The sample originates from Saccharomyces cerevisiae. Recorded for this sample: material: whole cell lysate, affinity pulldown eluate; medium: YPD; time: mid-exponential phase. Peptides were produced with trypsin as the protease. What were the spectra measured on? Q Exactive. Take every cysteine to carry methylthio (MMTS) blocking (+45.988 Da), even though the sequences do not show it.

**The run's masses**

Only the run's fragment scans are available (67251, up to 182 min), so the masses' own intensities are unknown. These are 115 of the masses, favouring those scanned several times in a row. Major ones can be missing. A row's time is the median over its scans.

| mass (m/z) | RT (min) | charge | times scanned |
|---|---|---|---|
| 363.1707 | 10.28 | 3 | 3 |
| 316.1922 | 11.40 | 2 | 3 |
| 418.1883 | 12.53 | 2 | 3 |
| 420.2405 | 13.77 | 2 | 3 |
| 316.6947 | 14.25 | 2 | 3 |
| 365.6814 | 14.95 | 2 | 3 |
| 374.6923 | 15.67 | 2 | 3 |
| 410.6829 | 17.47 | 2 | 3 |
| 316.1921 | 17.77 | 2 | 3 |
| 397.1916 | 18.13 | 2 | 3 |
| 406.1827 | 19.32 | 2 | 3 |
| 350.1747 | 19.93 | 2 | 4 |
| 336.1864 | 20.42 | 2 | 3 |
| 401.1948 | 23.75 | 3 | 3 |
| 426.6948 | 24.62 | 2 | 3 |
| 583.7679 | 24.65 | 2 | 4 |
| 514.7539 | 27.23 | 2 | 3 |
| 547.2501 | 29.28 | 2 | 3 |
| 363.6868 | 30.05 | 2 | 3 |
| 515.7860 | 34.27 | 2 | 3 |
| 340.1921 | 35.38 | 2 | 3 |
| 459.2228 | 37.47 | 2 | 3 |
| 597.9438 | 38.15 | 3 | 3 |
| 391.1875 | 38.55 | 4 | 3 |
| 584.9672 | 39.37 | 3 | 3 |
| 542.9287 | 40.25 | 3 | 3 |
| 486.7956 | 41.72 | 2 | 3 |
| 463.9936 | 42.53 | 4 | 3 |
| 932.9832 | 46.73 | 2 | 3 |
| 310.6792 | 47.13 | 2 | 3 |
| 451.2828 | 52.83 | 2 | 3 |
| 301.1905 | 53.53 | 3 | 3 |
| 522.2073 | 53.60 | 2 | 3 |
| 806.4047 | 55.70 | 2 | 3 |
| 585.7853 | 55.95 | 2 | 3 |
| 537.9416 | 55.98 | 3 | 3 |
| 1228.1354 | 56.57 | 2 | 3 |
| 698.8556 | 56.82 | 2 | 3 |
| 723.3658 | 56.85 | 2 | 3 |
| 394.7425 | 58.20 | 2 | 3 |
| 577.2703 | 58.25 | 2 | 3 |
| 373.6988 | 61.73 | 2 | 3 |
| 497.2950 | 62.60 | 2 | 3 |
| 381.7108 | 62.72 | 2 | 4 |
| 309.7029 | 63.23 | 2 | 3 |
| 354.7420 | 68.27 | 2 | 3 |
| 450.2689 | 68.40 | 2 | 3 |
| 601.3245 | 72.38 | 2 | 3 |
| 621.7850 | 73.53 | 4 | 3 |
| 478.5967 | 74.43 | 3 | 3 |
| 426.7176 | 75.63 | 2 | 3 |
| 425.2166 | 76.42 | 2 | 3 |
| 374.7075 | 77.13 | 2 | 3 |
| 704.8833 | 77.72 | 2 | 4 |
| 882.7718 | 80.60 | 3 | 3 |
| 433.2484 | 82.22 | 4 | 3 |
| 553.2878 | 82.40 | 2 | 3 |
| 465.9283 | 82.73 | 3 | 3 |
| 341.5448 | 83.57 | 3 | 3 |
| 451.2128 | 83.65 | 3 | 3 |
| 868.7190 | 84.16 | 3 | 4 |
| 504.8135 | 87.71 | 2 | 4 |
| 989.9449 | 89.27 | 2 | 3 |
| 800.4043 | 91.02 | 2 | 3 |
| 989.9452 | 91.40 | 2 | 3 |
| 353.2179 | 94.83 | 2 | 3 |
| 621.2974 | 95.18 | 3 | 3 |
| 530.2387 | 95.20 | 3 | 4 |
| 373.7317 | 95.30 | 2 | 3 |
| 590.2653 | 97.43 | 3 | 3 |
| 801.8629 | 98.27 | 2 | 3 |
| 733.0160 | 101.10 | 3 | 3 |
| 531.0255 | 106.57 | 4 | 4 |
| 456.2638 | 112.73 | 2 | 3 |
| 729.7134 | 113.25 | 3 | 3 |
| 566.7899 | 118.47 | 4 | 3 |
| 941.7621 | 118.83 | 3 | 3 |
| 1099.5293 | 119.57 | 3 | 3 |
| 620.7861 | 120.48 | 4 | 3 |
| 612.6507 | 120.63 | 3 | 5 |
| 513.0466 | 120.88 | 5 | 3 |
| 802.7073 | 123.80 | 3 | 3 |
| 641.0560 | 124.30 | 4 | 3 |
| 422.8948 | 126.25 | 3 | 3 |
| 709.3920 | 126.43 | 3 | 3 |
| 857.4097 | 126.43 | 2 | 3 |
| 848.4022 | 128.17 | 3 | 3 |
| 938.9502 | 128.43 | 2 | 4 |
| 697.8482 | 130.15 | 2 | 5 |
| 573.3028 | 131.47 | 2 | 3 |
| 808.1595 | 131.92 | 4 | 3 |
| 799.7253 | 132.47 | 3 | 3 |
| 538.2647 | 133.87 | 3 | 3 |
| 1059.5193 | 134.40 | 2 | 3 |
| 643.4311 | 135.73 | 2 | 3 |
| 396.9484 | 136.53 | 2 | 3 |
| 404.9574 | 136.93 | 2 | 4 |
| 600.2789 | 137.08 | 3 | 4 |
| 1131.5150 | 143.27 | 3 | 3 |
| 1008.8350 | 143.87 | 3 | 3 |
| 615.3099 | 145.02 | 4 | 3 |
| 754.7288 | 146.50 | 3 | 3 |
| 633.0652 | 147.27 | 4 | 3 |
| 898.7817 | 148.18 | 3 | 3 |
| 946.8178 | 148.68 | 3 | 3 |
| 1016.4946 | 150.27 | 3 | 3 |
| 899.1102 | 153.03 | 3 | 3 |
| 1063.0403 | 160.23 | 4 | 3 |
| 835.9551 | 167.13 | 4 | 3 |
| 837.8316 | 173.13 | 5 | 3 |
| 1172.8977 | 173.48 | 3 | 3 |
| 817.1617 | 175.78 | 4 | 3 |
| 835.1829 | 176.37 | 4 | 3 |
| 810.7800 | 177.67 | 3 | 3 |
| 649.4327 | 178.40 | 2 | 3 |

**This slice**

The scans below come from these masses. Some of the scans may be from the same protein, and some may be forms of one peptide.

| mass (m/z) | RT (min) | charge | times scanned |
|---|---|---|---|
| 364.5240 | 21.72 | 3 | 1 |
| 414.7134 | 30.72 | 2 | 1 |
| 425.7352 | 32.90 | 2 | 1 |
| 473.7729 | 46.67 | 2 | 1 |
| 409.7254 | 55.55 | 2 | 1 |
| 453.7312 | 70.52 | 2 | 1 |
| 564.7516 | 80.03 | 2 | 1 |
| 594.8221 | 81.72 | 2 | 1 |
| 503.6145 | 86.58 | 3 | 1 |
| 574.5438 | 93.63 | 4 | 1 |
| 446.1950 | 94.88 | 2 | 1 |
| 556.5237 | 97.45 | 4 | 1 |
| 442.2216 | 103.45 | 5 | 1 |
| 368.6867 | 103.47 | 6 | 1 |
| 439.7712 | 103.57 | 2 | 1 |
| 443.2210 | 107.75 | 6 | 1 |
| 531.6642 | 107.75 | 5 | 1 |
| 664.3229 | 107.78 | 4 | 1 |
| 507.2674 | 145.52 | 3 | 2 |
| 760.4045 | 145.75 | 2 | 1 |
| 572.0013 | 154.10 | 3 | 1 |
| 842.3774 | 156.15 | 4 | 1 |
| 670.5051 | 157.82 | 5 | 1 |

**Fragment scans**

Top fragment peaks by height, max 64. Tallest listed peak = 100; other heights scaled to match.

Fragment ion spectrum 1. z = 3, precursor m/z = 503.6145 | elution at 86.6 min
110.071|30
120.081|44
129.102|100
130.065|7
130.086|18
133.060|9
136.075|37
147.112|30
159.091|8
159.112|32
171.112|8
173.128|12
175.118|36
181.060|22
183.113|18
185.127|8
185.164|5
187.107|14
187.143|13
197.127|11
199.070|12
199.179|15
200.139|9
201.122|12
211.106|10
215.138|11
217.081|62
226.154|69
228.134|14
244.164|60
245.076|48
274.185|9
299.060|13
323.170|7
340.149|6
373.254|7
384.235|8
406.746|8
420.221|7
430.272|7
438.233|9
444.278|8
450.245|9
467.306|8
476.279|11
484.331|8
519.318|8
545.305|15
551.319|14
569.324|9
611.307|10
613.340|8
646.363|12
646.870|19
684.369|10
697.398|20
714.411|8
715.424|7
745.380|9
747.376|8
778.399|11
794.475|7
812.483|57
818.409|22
Peptide call: DELNPKPASLSIPK
Chance of being right: 0.99
Protein: ADP-ribosylation factor guanine nucleotide-exchange factor SEC7 (SEC7, P11075)
Fragment matches: y1-H2O+ (129.102); y1-NH3+ (130.086); y1+ (147.112); a2+ (217.081); y2-H2O+ (226.154); y2+ (244.164); b2+ (245.076); b3-H2O+ (340.149); y8++ (406.746); y4+ (444.278); y10++ (519.318); PASLSI internal (569.324); y13++ (697.398); y7+ (715.424); y8-H2O+ (794.475); y8+ (812.483)

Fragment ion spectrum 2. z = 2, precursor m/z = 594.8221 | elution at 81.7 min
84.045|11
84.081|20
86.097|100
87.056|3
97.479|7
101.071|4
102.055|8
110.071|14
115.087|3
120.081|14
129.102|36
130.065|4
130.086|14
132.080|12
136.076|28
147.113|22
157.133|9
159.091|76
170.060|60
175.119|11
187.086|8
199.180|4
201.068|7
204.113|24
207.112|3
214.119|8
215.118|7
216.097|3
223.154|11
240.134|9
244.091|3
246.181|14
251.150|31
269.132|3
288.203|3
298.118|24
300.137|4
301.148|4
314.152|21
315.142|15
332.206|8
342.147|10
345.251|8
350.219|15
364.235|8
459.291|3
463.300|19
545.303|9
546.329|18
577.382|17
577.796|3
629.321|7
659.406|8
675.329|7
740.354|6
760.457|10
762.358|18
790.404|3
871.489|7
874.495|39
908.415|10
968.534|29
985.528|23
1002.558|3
Peptide call: WQNTISNVVK
Chance of being right: 0.99
Protein: Pro-apoptotic serine protease NMA111 (NMA111, P53920)
Fragment matches: immonium Q-NH3 (84.045); immonium K-NH3 (84.081); immonium L/I (86.097); immonium N (87.056); immonium Q (101.071); y1-H2O+ (129.102); y1-NH3+ (130.086); y1+ (147.113); immonium W (159.091); y2+ (246.181); b2-NH3+ (298.118); b2+ (315.142); y3+ (345.251); y4+ (459.291); y5+ (546.329); y6+ (659.406); y7+ (760.457); y8+ (874.495); y9-NH3+ (985.528); y9+ (1002.558)

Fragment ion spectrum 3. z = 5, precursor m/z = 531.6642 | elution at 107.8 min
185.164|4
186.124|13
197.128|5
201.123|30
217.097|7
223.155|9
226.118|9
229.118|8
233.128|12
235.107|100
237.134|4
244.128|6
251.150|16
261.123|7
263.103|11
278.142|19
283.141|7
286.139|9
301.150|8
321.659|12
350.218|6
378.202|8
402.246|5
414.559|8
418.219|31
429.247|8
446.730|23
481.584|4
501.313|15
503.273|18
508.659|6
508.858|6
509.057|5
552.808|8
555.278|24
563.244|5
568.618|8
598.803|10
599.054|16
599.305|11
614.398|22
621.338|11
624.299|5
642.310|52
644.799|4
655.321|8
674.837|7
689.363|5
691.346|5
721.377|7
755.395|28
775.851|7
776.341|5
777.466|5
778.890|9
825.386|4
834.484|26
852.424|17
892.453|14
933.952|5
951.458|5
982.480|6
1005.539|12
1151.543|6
Peptide call: DFGKDKPYFDAEHVIHISHGWR
Chance of being right: 0.99
Protein: Glycerol-1-phosphate phosphohydrolase 1 (GPP1, P41277)
Fragment matches: GK internal (186.124); IS internal (201.123); IH-CO internal (223.155); PY-CO internal (233.128); a2+ (235.107); HV internal (237.134); KD internal (244.128); IH internal (251.150); PY internal (261.123); b2+ (263.103); y4++ (278.142); GKD internal (301.150); y5++ (321.659); HVI internal (350.218); y6++ (378.202); y10+++ (414.559); y3+ (418.219); GKDK internal (429.247); y7++ (446.730); y8++ (503.273); y21^5 (508.659); y21^5 13C (508.858); y21^5 13C2 (509.057); y9++ (552.808); y4+ (555.278); b5+ (563.244); y14+++ (568.618); y10++ (621.338); y5-H2O+ (624.299); y5+ (642.310); y16+++ (655.321); b6+ (691.346); y12++ (721.377); y6+ (755.395); b13++ (775.851); y13++ (778.890); b14++ (825.386); y14++ (852.424); y7+ (892.453); y15++ (933.952); b8+ (951.458); y16++ (982.480); y8+ (1005.539)

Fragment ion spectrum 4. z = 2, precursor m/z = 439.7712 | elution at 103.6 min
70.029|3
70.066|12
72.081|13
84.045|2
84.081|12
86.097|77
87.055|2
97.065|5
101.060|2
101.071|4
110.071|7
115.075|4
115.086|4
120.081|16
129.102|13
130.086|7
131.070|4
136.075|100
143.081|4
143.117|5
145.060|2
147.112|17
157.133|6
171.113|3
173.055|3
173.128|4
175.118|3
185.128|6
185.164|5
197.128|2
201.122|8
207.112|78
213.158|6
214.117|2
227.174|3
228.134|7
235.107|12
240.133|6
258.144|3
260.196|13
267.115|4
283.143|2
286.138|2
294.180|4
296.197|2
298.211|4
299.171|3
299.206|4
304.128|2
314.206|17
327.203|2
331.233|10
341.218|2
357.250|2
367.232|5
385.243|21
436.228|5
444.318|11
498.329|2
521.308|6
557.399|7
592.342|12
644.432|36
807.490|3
Peptide call: AYSLLAIK
Chance of being right: 0.99
Protein: Protein farnesyltransferase/geranylgeranyltransferase type-1 subunit alpha (RAM2, P29703)
Fragment matches: immonium K-NH3 (84.081); immonium L/I (86.097); y1-H2O+ (129.102); y1-NH3+ (130.086); immonium Y (136.075); y1+ (147.112); LA-CO internal (157.133); SL-CO internal (173.128); LA internal (185.128); SL internal (201.122); a2+ (207.112); LL internal (227.174); b2+ (235.107); y2+ (260.196); LLA internal (298.211); b3-H2O+ (304.128); y3-NH3+ (314.206); y3+ (331.233); SLLA internal (385.243); y4+ (444.318); y5+ (557.399); y6+ (644.432); y7+ (807.490)

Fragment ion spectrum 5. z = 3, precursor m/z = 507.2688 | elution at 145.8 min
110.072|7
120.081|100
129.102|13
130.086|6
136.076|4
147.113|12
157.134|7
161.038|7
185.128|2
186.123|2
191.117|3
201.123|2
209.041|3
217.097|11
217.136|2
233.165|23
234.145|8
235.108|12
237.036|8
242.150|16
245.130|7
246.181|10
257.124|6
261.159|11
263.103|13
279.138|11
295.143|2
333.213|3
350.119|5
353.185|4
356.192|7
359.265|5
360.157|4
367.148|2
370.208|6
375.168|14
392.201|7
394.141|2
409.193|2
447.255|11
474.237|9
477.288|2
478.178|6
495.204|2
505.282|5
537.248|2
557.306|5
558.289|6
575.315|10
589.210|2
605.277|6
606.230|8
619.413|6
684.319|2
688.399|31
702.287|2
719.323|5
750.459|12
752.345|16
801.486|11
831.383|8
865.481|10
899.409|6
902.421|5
Peptide call: SCLQQLILQNVSK
Chance of being right: 0.99
Protein: ADP-ribosylation factor guanine nucleotide-exchange factor SEC7 (SEC7, P11075)
Fragment matches: y1-H2O+ (129.102); y1-NH3+ (130.086); y1+ (147.113); a2+ (209.041); y2+ (234.145); b2+ (237.036); y3+ (333.213); b3+ (350.119); LQN internal (356.192); LQQ internal (370.208); y4+ (447.255); b4+ (478.178); y5-H2O+ (557.306); y5-NH3+ (558.289); y5+ (575.315); b5-NH3+ (589.210); y6+ (688.399); b6+ (719.323); y7+ (801.486)

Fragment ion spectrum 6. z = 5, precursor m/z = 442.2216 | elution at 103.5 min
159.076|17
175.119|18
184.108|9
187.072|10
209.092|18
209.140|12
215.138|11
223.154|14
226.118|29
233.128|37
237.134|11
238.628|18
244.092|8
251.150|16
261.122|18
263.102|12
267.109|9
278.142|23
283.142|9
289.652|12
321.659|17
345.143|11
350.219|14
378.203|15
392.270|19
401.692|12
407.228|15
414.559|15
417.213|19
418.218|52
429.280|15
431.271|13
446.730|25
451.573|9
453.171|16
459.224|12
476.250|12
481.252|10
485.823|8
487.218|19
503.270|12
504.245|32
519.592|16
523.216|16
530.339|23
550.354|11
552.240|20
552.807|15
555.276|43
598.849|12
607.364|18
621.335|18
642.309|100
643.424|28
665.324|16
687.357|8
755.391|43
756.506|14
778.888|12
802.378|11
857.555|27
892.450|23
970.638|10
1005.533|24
Compared with scan 3, the neutral mass is about 447.21 Da lighter. Shared peaks include scan 3's y7+, y7++, y8+, y8++, y9++, y10++, y10+++ and y13++. Moved by the same mass, divided by the ion's charge: that scan's b8+ to 504.245 (b4+ here), b13++ to 552.240 (b9++ here).
Peptide call: DKPYFDAEHVIHISHGWR
Chance of being right: 0.99
Protein: Glycerol-1-phosphate phosphohydrolase 1 (GPP1, P41277)
Fragment matches: DA-CO internal (159.076); y1+ (175.119); DA internal (187.072); HV-CO internal (209.140); IH-CO internal (223.154); b2-H2O+ (226.118); PY-CO internal (233.128); HV internal (237.134); IH internal (251.150); PY internal (261.122); FD internal (263.102); EH internal (267.109); y4++ (278.142); y5++ (321.659); HVI internal (350.219); y6++ (378.203); y10+++ (414.559); y3+ (418.218); y7++ (446.730); DAEH internal (453.171); a4+ (476.250); y12+++ (481.252); b4-NH3+ (487.218); y8++ (503.270); b4+ (504.245); y13+++ (519.592); PYFD internal (523.216); b9++ (552.240); y9++ (552.807); y4+ (555.276); y10++ (621.335); y5+ (642.309); y6+ (755.391); y13++ (778.888); y7+ (892.450); y8+ (1005.533)

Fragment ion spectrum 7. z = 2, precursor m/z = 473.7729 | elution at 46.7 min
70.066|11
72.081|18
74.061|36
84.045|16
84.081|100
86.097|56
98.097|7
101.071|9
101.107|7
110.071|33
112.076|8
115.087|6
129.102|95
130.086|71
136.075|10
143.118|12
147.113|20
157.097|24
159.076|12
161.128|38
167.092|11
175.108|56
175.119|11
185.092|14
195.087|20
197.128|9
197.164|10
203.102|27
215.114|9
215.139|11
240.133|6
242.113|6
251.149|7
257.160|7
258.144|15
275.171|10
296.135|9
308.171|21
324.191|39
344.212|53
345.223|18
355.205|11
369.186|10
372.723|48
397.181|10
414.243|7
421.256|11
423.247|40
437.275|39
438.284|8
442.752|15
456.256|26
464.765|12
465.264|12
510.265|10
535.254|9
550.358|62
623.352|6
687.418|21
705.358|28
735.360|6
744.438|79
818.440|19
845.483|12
Peptide call: KLGIMEQK
Chance of being right: 0.99
Protein: Long-chain-fatty-acid--CoA ligase 1 (FAA1, P30624)
Fragment matches: immonium E-H2O (84.045); immonium K-NH3 (84.081); immonium L/I (86.097); immonium Q (101.071); a1+ (101.107); y1-H2O+ (129.102); y1-NH3+ (130.086); y1+ (147.113); y2-H2O+ (257.160); y2-NH3+ (258.144); y2+ (275.171); prec-H2O++ (464.765); prec-NH3++ (465.264); y4+ (535.254); y6+ (705.358); y7+ (818.440)

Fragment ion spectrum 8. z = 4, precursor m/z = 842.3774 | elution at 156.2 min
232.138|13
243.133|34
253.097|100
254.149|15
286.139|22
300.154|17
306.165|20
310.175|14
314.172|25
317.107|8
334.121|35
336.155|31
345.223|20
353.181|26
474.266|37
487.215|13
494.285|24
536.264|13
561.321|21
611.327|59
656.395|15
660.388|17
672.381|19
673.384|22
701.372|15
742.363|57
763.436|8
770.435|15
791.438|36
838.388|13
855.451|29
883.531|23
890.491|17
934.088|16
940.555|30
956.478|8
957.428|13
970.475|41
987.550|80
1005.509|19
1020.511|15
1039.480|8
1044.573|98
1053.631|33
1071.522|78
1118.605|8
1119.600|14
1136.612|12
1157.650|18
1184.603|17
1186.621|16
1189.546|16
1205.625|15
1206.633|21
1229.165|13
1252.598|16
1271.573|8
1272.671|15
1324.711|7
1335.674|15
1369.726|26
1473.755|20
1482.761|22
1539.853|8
Peptide call: WM[+15.9949]YYELSHYHYNSFDQLTDIMHEIGR selected as M+2
Chance of being right: 0.80
Next best: W[+15.9949]MYYELSHYHYNSFDQLTDIMHEIGR selected as M+2, 0.05; something else, 0.15
Localization is not certain.
Protein: Long-chain-fatty-acid--CoA ligase 1 (FAA1, P30624)
Fragment matches under the best match: y2+ (232.138); EIG internal (300.154); y5++ (306.165); b2+ (334.121); y3+ (345.223); y4+ (474.266); y9++ (536.264); y5+ (611.327); y6+ (742.363); y7+ (855.451); y8+ (970.475); y9+ (1071.522); y10+ (1184.603)

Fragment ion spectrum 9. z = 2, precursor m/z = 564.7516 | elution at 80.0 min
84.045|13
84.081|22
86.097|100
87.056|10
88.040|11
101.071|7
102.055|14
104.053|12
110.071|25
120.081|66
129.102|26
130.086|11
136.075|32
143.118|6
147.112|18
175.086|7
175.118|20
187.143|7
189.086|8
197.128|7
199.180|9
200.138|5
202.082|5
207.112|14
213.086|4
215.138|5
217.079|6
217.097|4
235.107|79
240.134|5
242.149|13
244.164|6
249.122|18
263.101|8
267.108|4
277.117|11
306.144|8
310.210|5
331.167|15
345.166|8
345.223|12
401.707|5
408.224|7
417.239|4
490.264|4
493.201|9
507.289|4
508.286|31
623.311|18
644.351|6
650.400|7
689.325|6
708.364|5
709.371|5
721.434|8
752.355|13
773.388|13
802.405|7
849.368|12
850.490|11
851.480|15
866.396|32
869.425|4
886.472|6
Peptide call: DFNEDYGLR
Chance of being right: 0.99
Protein: ADP-ribosylation factor guanine nucleotide-exchange factor SEC7 (SEC7, P11075)
Fragment matches: immonium E-H2O (84.045); immonium L/I (86.097); immonium N (87.056); a1+ (88.040); immonium E (102.055); immonium F (120.081); immonium Y (136.075); y1+ (175.118); a2+ (235.107); b2+ (263.101); y3+ (345.223); y4+ (508.286); y5+ (623.311); y6+ (752.355); y7-NH3+ (849.368); y7+ (866.396)

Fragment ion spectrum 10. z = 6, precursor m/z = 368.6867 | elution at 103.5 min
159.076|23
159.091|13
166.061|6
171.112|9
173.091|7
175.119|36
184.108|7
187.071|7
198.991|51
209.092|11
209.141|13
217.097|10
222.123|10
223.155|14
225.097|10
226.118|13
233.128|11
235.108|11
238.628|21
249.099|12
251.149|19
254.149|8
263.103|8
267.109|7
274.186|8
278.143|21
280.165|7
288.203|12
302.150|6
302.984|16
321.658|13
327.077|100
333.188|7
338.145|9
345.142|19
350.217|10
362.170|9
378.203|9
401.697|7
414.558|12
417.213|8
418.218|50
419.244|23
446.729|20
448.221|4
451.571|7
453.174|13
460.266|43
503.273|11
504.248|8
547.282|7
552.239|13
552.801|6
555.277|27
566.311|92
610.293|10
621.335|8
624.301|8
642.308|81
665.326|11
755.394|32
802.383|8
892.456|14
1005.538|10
Same neutral mass as scan 6, in a different charge state and at about the same time. Recurring here: scan 6's y6++, y7+, y7++, y8+, y8++, y9++, y10++ and y10+++.
Peptide call: DKPYFDAEHVIHISHGWR
Chance of being right: 0.99
Protein: Glycerol-1-phosphate phosphohydrolase 1 (GPP1, P41277)
Fragment matches: immonium W (159.091); y1+ (175.119); b2-H2O+ (226.118); y4++ (278.143); y5++ (321.658); AEH internal (338.145); HVI internal (350.217); y6++ (378.203); y10+++ (414.558); y3+ (418.218); y7++ (446.729); DAEH internal (453.174); y8++ (503.273); b4+ (504.248); b9++ (552.239); y9++ (552.801); y4+ (555.277); y10++ (621.335); y5-H2O+ (624.301); y5+ (642.308); y6+ (755.394); y7+ (892.456); y8+ (1005.538)

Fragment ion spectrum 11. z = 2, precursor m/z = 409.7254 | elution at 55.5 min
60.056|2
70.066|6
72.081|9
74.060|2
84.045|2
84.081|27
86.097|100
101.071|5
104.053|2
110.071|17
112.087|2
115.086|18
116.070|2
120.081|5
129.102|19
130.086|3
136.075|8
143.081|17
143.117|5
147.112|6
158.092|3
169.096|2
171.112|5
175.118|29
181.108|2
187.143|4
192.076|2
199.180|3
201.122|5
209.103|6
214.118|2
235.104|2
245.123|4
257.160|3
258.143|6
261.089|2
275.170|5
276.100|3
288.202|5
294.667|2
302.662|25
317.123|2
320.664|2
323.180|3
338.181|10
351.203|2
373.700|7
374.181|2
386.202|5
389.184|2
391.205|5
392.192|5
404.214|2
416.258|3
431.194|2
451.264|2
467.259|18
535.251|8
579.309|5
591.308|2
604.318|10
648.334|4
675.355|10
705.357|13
Compared with scan 7, this peptide measures about 128.10 Da lighter. Shared peaks include scan 7's y1+, y2+, y4+ and y6+.
Peptide call: LGIMEQK
Chance of being right: 0.99
Protein: Long-chain-fatty-acid--CoA ligase 1 (FAA1, P30624)
Fragment matches: immonium E-H2O (84.045); immonium K-NH3 (84.081); immonium L/I (86.097); immonium Q (101.071); immonium M (104.053); y1-H2O+ (129.102); y1-NH3+ (130.086); a2+ (143.117); y1+ (147.112); b2+ (171.112); y2-H2O+ (257.160); y2-NH3+ (258.143); y2+ (275.170); y3-H2O+ (386.202); y3+ (404.214); GIME internal (431.194); y4+ (535.251); y5+ (648.334); y6+ (705.357)

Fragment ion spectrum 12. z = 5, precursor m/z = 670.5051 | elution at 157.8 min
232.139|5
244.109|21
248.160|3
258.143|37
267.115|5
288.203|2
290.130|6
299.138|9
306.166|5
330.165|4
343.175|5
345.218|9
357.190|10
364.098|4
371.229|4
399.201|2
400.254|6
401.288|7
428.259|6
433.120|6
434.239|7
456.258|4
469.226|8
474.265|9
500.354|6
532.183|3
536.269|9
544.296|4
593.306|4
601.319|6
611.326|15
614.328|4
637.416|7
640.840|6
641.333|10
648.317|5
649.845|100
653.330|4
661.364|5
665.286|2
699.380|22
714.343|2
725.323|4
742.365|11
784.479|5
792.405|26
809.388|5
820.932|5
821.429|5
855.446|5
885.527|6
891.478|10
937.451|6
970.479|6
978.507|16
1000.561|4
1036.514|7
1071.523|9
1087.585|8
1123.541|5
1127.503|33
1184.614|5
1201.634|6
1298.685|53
Peptide call: WMYYELSHYHYNSFDQLTDIMHEIGR
Chance of being right: 0.90
Protein: Long-chain-fatty-acid--CoA ligase 1 (FAA1, P30624)
Fragment matches: y2+ (232.139); a2+ (290.130); y5++ (306.166); y3+ (345.218); y4-H2O+ (456.258); y4+ (474.265); y9++ (536.269); y5-H2O+ (593.306); y5+ (611.326); y11-NH3++ (648.317); y12++ (714.343); y6+ (742.365); y7+ (855.446); y8+ (970.479); y9+ (1071.523); y10+ (1184.614)
Probable co-eluting peptide: SGLLGWVPNSDTFHVLIR, 3+, precursor 671.03. Ions: b3+ (258.143); y2+ (288.203); b4+ (371.229); y3+ (401.288); y4+ (500.354); b6+ (614.328); y5+ (637.416); y6+ (784.479); y7+ (885.527); y8+ (1000.561); y9+ (1087.585); y10+ (1201.634); y11+ (1298.685)

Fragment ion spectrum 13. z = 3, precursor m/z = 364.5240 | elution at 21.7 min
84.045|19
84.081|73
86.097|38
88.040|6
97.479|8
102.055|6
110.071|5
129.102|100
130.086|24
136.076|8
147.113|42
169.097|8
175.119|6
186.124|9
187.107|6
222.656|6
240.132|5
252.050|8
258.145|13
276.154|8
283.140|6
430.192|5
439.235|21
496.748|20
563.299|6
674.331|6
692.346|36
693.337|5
Peptide call: VDGKETSVEK
Chance of being right: 0.99
Protein: Long-chain-fatty-acid--CoA ligase 1 (FAA1, P30624)
Fragment matches: immonium E-H2O (84.045); immonium K-NH3 (84.081); immonium D (88.040); immonium E (102.055); y1-H2O+ (129.102); y1-NH3+ (130.086); y1+ (147.113); a2+ (187.107); y2-H2O+ (258.145); y2+ (276.154); DGKE internal (430.192); y8++ (439.235); y9++ (496.748); y5+ (563.299); y6-H2O+ (674.331); y6+ (692.346)

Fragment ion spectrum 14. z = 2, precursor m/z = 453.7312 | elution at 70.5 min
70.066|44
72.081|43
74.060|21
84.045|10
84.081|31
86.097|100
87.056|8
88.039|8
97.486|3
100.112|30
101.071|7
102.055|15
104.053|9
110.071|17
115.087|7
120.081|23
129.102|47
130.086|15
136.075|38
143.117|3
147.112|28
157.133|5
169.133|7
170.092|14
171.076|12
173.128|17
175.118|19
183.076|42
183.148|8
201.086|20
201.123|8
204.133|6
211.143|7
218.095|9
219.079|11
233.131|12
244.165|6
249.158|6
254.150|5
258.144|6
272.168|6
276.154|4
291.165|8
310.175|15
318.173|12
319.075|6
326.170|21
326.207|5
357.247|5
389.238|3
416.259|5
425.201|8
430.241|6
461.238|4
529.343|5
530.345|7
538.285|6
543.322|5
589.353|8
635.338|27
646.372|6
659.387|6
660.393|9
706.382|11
Peptide call: [+42.0106]-SAAPLDYK
Chance of being right: 0.99
Protein: Inosine-5'-monophosphate dehydrogenase 4 (IMD4, P50094)
Fragment matches: immonium P (70.066); immonium K-NH3 (84.081); immonium L/I (86.097); immonium D (88.039); a1+ (102.055); y1-H2O+ (129.102); y1-NH3+ (130.086); immonium Y (136.075); y1+ (147.112); b2-H2O+ (183.076); PL-CO internal (183.148); b2+ (201.086); PL internal (211.143); y2+ (310.175); y5++ (318.173); PLD internal (326.170); y3+ (425.201); y4+ (538.285); y5+ (635.338)

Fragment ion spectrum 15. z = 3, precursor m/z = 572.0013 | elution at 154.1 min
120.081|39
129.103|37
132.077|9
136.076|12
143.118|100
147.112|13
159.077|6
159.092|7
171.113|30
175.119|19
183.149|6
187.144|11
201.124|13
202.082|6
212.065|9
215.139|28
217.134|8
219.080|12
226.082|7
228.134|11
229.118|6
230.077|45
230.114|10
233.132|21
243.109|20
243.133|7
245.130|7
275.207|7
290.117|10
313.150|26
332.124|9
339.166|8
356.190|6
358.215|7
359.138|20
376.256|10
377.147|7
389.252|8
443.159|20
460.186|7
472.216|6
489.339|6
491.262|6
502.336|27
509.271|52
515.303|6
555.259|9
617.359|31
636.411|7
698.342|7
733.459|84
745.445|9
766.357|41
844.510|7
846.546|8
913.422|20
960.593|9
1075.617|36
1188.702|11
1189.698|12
Peptide call: GILNQIDNLPFLTKK
Chance of being right: 0.99
Protein: Long-chain-fatty-acid--CoA ligase 1 (FAA1, P30624)
Fragment matches: immonium F (120.081); y1-H2O+ (129.103); a2+ (143.118); y1+ (147.112); b2+ (171.113); y2+ (275.207); LNQ internal (356.190); LPF internal (358.215); y3+ (376.256); y4+ (489.339); b5-NH3+ (509.271); y13+++ (515.303); y5+ (636.411); y6+ (733.459); y7+ (846.546); y8+ (960.593); y9+ (1075.617); y10+ (1188.702); y10+ 13C (1189.698)

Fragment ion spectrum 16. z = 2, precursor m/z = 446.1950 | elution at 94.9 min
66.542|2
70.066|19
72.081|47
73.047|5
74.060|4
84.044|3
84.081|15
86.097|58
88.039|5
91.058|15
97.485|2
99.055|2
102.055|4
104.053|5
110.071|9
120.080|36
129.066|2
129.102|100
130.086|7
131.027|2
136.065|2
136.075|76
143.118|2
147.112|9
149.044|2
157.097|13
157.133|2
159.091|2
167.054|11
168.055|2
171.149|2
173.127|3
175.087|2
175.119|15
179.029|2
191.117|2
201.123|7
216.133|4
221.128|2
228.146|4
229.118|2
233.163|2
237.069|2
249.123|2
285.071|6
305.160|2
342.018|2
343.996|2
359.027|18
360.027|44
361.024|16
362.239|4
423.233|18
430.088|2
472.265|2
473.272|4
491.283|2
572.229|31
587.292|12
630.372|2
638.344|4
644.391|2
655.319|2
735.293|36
Peptide call: GVYCTFR
Chance of being right: 0.90
Protein: Pro-apoptotic serine protease NMA111 (NMA111, P53920)
Fragment matches: immonium V (72.081); immonium T (74.060); immonium F (120.080); a2+ (129.102); immonium Y (136.075); b2+ (157.097); y1+ (175.119); TF-CO internal (221.128); TF internal (249.123); y2-NH3+ (305.160); y3+ (423.233); y4+ (572.229); y5+ (735.293)

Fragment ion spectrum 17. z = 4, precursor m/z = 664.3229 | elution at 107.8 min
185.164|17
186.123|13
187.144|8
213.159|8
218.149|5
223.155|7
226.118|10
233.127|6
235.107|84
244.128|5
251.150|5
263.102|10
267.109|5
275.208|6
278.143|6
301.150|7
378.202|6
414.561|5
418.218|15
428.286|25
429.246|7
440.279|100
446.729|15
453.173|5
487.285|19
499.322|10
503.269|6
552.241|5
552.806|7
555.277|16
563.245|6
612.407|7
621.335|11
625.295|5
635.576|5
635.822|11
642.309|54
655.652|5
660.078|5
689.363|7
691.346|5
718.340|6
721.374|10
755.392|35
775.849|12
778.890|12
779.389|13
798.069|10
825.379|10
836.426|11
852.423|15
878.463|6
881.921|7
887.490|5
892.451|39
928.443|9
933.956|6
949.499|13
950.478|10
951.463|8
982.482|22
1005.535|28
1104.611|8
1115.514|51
Same neutral mass as scan 3, in a different charge state and at about the same time. Shared peaks include scan 3's y9++, y10++, y10+++, y12++, y13++, y14++, y15++ and y16++.
Peptide call: DFGKDKPYFDAEHVIHISHGWR
Chance of being right: 0.90
Protein: Glycerol-1-phosphate phosphohydrolase 1 (GPP1, P41277)
Fragment matches: VI-CO internal (185.164); GK internal (186.123); VI internal (213.159); IH-CO internal (223.155); a2+ (235.107); KD internal (244.128); IH internal (251.150); b2+ (263.102); EH internal (267.109); y4++ (278.143); GKD internal (301.150); y6++ (378.202); y10+++ (414.561); y3+ (418.218); GKDK internal (429.246); y7++ (446.729); DAEH internal (453.173); y8++ (503.269); y9++ (552.806); y4+ (555.277); b5+ (563.245); y10++ (621.335); y5+ (642.309); b6+ (691.346); y12++ (721.374); y6+ (755.392); b13++ (775.849); y13++ (778.890); y13++ 13C (779.389); y20+++ (798.069); b14++ (825.379); y14++ (852.423); b15++ (881.921); y7+ (892.451); y15++ (933.956); b8+ (951.463); y16++ (982.482); y8+ (1005.535); y9+ (1104.611)

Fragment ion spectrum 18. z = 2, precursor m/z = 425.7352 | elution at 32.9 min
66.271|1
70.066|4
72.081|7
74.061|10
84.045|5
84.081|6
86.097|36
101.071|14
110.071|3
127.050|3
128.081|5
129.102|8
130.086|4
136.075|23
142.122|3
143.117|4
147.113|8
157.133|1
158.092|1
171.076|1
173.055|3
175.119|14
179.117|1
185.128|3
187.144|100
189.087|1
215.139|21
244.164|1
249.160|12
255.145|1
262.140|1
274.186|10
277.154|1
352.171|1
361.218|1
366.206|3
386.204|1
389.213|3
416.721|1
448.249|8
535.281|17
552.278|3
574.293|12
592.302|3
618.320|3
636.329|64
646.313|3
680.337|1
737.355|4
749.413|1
Peptide call: TLTSSSVR
Chance of being right: 0.99
Protein: Long-chain-fatty-acid--CoA ligase 1 (FAA1, P30624)
Fragment matches: immonium V (72.081); a1+ (74.061); immonium L/I (86.097); y1-NH3+ (158.092); TS-H2O internal (171.076); y1+ (175.119); a2+ (187.144); TS internal (189.087); b2+ (215.139); y2+ (274.186); y3+ (361.218); y7-H2O++ (366.206); y4+ (448.249); y5+ (535.281); y6-H2O+ (618.320); y6+ (636.329); y7+ (749.413)

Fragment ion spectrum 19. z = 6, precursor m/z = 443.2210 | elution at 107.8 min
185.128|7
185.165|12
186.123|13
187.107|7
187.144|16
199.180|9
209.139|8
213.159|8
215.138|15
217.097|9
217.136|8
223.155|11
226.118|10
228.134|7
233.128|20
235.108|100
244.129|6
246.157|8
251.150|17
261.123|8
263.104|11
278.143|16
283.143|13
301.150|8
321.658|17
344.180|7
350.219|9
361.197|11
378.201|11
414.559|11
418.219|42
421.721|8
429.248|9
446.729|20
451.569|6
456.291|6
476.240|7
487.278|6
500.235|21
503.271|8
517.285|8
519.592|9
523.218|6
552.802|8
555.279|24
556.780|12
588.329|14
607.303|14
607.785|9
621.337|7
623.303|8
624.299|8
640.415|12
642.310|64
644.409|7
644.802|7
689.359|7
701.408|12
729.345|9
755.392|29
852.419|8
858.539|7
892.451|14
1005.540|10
Same neutral mass as scan 3, in a different charge state and at about the same time. Shared peaks include scan 3's y7+, y7++, y8+, y8++, y9++, y10++, y10+++ and y14++.
Peptide call: DFGKDKPYFDAEHVIHISHGWR
Chance of being right: 0.99
Protein: Glycerol-1-phosphate phosphohydrolase 1 (GPP1, P41277)
Fragment matches: VI-CO internal (185.165); GK internal (186.123); VI internal (213.159); IH-CO internal (223.155); PY-CO internal (233.128); a2+ (235.108); KD internal (244.129); IH internal (251.150); PY internal (261.123); b2+ (263.104); y4++ (278.143); GKD internal (301.150); y5++ (321.658); HVI internal (350.219); y2+ (361.197); y6++ (378.201); y10+++ (414.559); y3+ (418.219); GKDK internal (429.248); y7++ (446.729); HVIH internal (487.278); y8++ (503.271); y13+++ (519.592); PYFD internal (523.218); y9++ (552.802); y4+ (555.279); y10++ (621.337); y5-H2O+ (624.299); y5+ (642.310); y6+ (755.392); y14++ (852.419); y7+ (892.451); y8+ (1005.540)

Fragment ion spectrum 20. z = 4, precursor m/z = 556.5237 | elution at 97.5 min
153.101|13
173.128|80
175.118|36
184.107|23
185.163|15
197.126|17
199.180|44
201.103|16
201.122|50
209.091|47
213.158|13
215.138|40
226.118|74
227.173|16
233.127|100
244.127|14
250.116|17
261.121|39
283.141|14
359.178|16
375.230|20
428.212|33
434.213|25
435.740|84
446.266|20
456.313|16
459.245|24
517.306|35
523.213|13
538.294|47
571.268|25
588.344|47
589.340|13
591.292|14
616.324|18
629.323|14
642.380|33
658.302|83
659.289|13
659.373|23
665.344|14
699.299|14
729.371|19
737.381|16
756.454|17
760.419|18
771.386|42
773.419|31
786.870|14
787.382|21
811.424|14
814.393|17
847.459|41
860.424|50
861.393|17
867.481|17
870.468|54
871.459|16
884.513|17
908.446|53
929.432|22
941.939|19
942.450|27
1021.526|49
Relative to scan 10, this peptide measures about 15.99 Da heavier. The peaks in common include that scan's y1+. Shifted by that mass: scan 10's y3+ to 434.213, y4+ to 571.268, y5+ to 658.302, y6+ to 771.386, y7+ to 908.446.
Peptide call: DKPYFDAEHVIHISHGW[+15.9949]R
Chance of being right: 0.70
Next best: something else, 0.30
Protein: Glycerol-1-phosphate phosphohydrolase 1 (GPP1, P41277), if the peptide is right
Fragment matches: y1+ (175.118); b2-H2O+ (226.118); b2+ (244.127); y2-H2O+ (359.178); y3+ (434.213); PYFD internal (523.213); y4+ (571.268); y10++ (629.323); y5+ (658.302); y12++ (729.371); y6+ (771.386); y14++ (860.424); y7+ (908.446); y15++ (941.939); y8+ (1021.526)

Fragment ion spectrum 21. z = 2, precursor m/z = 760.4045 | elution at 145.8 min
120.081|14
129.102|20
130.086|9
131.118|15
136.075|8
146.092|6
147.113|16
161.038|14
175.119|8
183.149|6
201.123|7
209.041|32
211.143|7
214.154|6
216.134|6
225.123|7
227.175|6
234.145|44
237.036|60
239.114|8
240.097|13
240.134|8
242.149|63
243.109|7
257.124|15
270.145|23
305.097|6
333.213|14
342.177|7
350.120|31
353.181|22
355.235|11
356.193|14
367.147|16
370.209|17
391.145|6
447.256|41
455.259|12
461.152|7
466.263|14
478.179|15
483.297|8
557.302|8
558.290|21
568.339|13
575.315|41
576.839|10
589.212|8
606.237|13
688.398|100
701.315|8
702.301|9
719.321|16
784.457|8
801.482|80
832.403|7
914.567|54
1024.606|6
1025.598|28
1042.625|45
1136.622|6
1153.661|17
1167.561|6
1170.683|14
The same neutral mass as scan 5, at another charge and at about the same time. Shared peaks include that scan's b6+, y1+, y2+, y3+, y4+, y5+, y6+ and y7+.
Peptide call: SCLQQLILQNVSK
Chance of being right: 0.99
Protein: ADP-ribosylation factor guanine nucleotide-exchange factor SEC7 (SEC7, P11075)
Fragment matches: y1-H2O+ (129.102); y1-NH3+ (130.086); y1+ (147.113); a2+ (209.041); LQ-CO internal (214.154); y2-H2O+ (216.134); LI internal (227.175); y2+ (234.145); b2+ (237.036); LQ internal (242.149); QN internal (243.109); QQ internal (257.124); y3+ (333.213); QNV internal (342.177); b3+ (350.120); QLI internal (355.235); LQN internal (356.193); LQQ internal (370.209); CLQ internal (391.145); y4+ (447.256); LQNV internal (455.259); b4-NH3+ (461.152); b4+ (478.179); y5-H2O+ (557.302); y5-NH3+ (558.290); y5+ (575.315); y10-H2O++ (576.839); b5-NH3+ (589.212); b5+ (606.237); y6+ (688.398); b6-H2O+ (701.315); b6-NH3+ (702.301); b6+ (719.321); y7-NH3+ (784.457); y7+ (801.482); b7+ (832.403); y8+ (914.567); y9-H2O+ (1024.606); y9-NH3+ (1025.598); y9+ (1042.625); y10-NH3+ (1153.661); y10+ (1170.683)

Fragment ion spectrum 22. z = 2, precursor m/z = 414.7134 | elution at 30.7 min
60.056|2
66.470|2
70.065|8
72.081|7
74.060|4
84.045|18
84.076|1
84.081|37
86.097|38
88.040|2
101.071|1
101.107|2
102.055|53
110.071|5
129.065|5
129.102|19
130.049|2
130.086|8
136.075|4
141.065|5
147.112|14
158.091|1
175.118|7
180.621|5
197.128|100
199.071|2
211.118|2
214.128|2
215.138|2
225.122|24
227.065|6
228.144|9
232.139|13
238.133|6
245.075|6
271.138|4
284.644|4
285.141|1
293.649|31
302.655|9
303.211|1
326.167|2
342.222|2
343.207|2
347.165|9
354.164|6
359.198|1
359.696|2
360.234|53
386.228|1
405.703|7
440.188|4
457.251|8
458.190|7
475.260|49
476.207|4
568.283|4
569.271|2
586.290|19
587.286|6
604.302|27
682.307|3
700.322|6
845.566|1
Peptide call: not identified

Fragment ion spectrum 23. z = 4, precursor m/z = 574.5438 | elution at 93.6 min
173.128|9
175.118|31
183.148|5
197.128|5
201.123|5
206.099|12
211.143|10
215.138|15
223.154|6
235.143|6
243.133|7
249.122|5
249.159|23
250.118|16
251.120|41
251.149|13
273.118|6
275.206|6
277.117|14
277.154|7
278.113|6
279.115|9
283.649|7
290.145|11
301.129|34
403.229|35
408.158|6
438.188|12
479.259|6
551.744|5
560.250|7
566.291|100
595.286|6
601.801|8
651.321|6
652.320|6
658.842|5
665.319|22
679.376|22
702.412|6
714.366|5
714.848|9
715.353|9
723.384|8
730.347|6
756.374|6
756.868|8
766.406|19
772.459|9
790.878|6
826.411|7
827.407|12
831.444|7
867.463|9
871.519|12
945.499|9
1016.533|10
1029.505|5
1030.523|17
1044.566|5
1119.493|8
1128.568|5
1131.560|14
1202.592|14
Peptide call: YHHLTDQHSPLVTSIYIDR
Chance of being right: 0.99
Protein: Pro-apoptotic serine protease NMA111 (NMA111, P53920)
Fragment matches: VT-CO internal (173.128); y1+ (175.118); PL-CO internal (183.148); LT-H2O internal (197.128); VT internal (201.123); PL internal (211.143); LT internal (215.138); HL-CO internal (223.154); IY-CO internal (249.159); HL internal (251.149); y2-NH3+ (273.118); IY internal (277.154); y4++ (283.649); y2+ (290.145); b2+ (301.129); y3+ (403.229); b3+ (438.188); b9++ (560.250); y4+ (566.291); b5+ (652.320); b11++ (665.319); y5+ (679.376); b12++ (714.848); b12++ 13C (715.353); b13-H2O++ (756.374); b13-NH3++ (756.868); y6+ (766.406); y7+ (867.463); b9+ (1119.493)
Probable co-eluting peptide: MFEIADANEENALKK, 3+, precursor 574.95. Ions: y2+ (275.206); b2+ (279.115); b3+ (408.158); y6+ (702.412); y8+ (945.499); y9+ (1016.533); y10+ (1131.560); y11+ (1202.592)

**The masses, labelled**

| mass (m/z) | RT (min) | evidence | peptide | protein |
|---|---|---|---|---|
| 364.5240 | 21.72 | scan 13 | VDGKETSVEK | FAA1 |
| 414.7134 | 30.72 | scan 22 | not assigned | - |
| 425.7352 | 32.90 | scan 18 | TLTSSSVR | FAA1 |
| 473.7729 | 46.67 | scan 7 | KLGIMEQK | FAA1 |
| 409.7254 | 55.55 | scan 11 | LGIMEQK | FAA1 |
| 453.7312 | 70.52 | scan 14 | [+42.0106]-SAAPLDYK | IMD4 |
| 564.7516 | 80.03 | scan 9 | DFNEDYGLR | SEC7 |
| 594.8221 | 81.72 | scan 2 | WQNTISNVVK | NMA111 |
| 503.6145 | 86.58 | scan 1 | DELNPKPASLSIPK | SEC7 |
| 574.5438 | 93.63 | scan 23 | YHHLTDQHSPLVTSIYIDR | NMA111 |
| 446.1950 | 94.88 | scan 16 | GVYCTFR | NMA111 |
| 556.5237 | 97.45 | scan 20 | DKPYFDAEHVIHISHGW[+15.9949]R (uncertain) | GPP1, if the peptide is right |
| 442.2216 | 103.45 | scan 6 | DKPYFDAEHVIHISHGWR | GPP1 |
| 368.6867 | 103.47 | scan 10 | DKPYFDAEHVIHISHGWR | GPP1 |
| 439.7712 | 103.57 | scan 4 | AYSLLAIK | RAM2 |
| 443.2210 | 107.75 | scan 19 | DFGKDKPYFDAEHVIHISHGWR | GPP1 |
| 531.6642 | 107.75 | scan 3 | DFGKDKPYFDAEHVIHISHGWR | GPP1 |
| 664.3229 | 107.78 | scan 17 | DFGKDKPYFDAEHVIHISHGWR | GPP1 |
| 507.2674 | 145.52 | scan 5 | SCLQQLILQNVSK | SEC7 |
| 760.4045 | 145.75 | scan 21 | SCLQQLILQNVSK | SEC7 |
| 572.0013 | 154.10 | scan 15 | GILNQIDNLPFLTKK | FAA1 |
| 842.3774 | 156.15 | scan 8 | WM[+15.9949]YYELSHYHYNSFDQLTDIMHEIGR selected as M+2 (site uncertain) | FAA1 |
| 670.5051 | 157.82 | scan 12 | WMYYELSHYHYNSFDQLTDIMHEIGR | FAA1 |

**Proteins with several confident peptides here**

- Scans 1, 5, 9 and 21: 3 peptides of ADP-ribosylation factor guanine nucleotide-exchange factor SEC7 (SEC7, P11075). These scans cover residues 1662-1674, 1781-1794 and 1866-1874 of its 2009 residues.
- Scans 2, 16 and 23: 3 peptides of Pro-apoptotic serine protease NMA111 (NMA111, P53920). These scans cover residues 72-81, 476-494 and 897-903 of its 997 residues.
- Scans 3, 6, 10, 17 and 19: 2 peptides of Glycerol-1-phosphate phosphohydrolase 1 (GPP1, P41277). These scans cover residues 36-57 of its 250 residues. Scan 20 may belong here too.
- Scans 7, 8, 11, 12, 13, 15 and 18: 6 peptides of Long-chain-fatty-acid--CoA ligase 1 (FAA1, P30624). These scans cover residues 78-87, 89-114, 340-347, 374-388 and 612-619 of its 700 residues.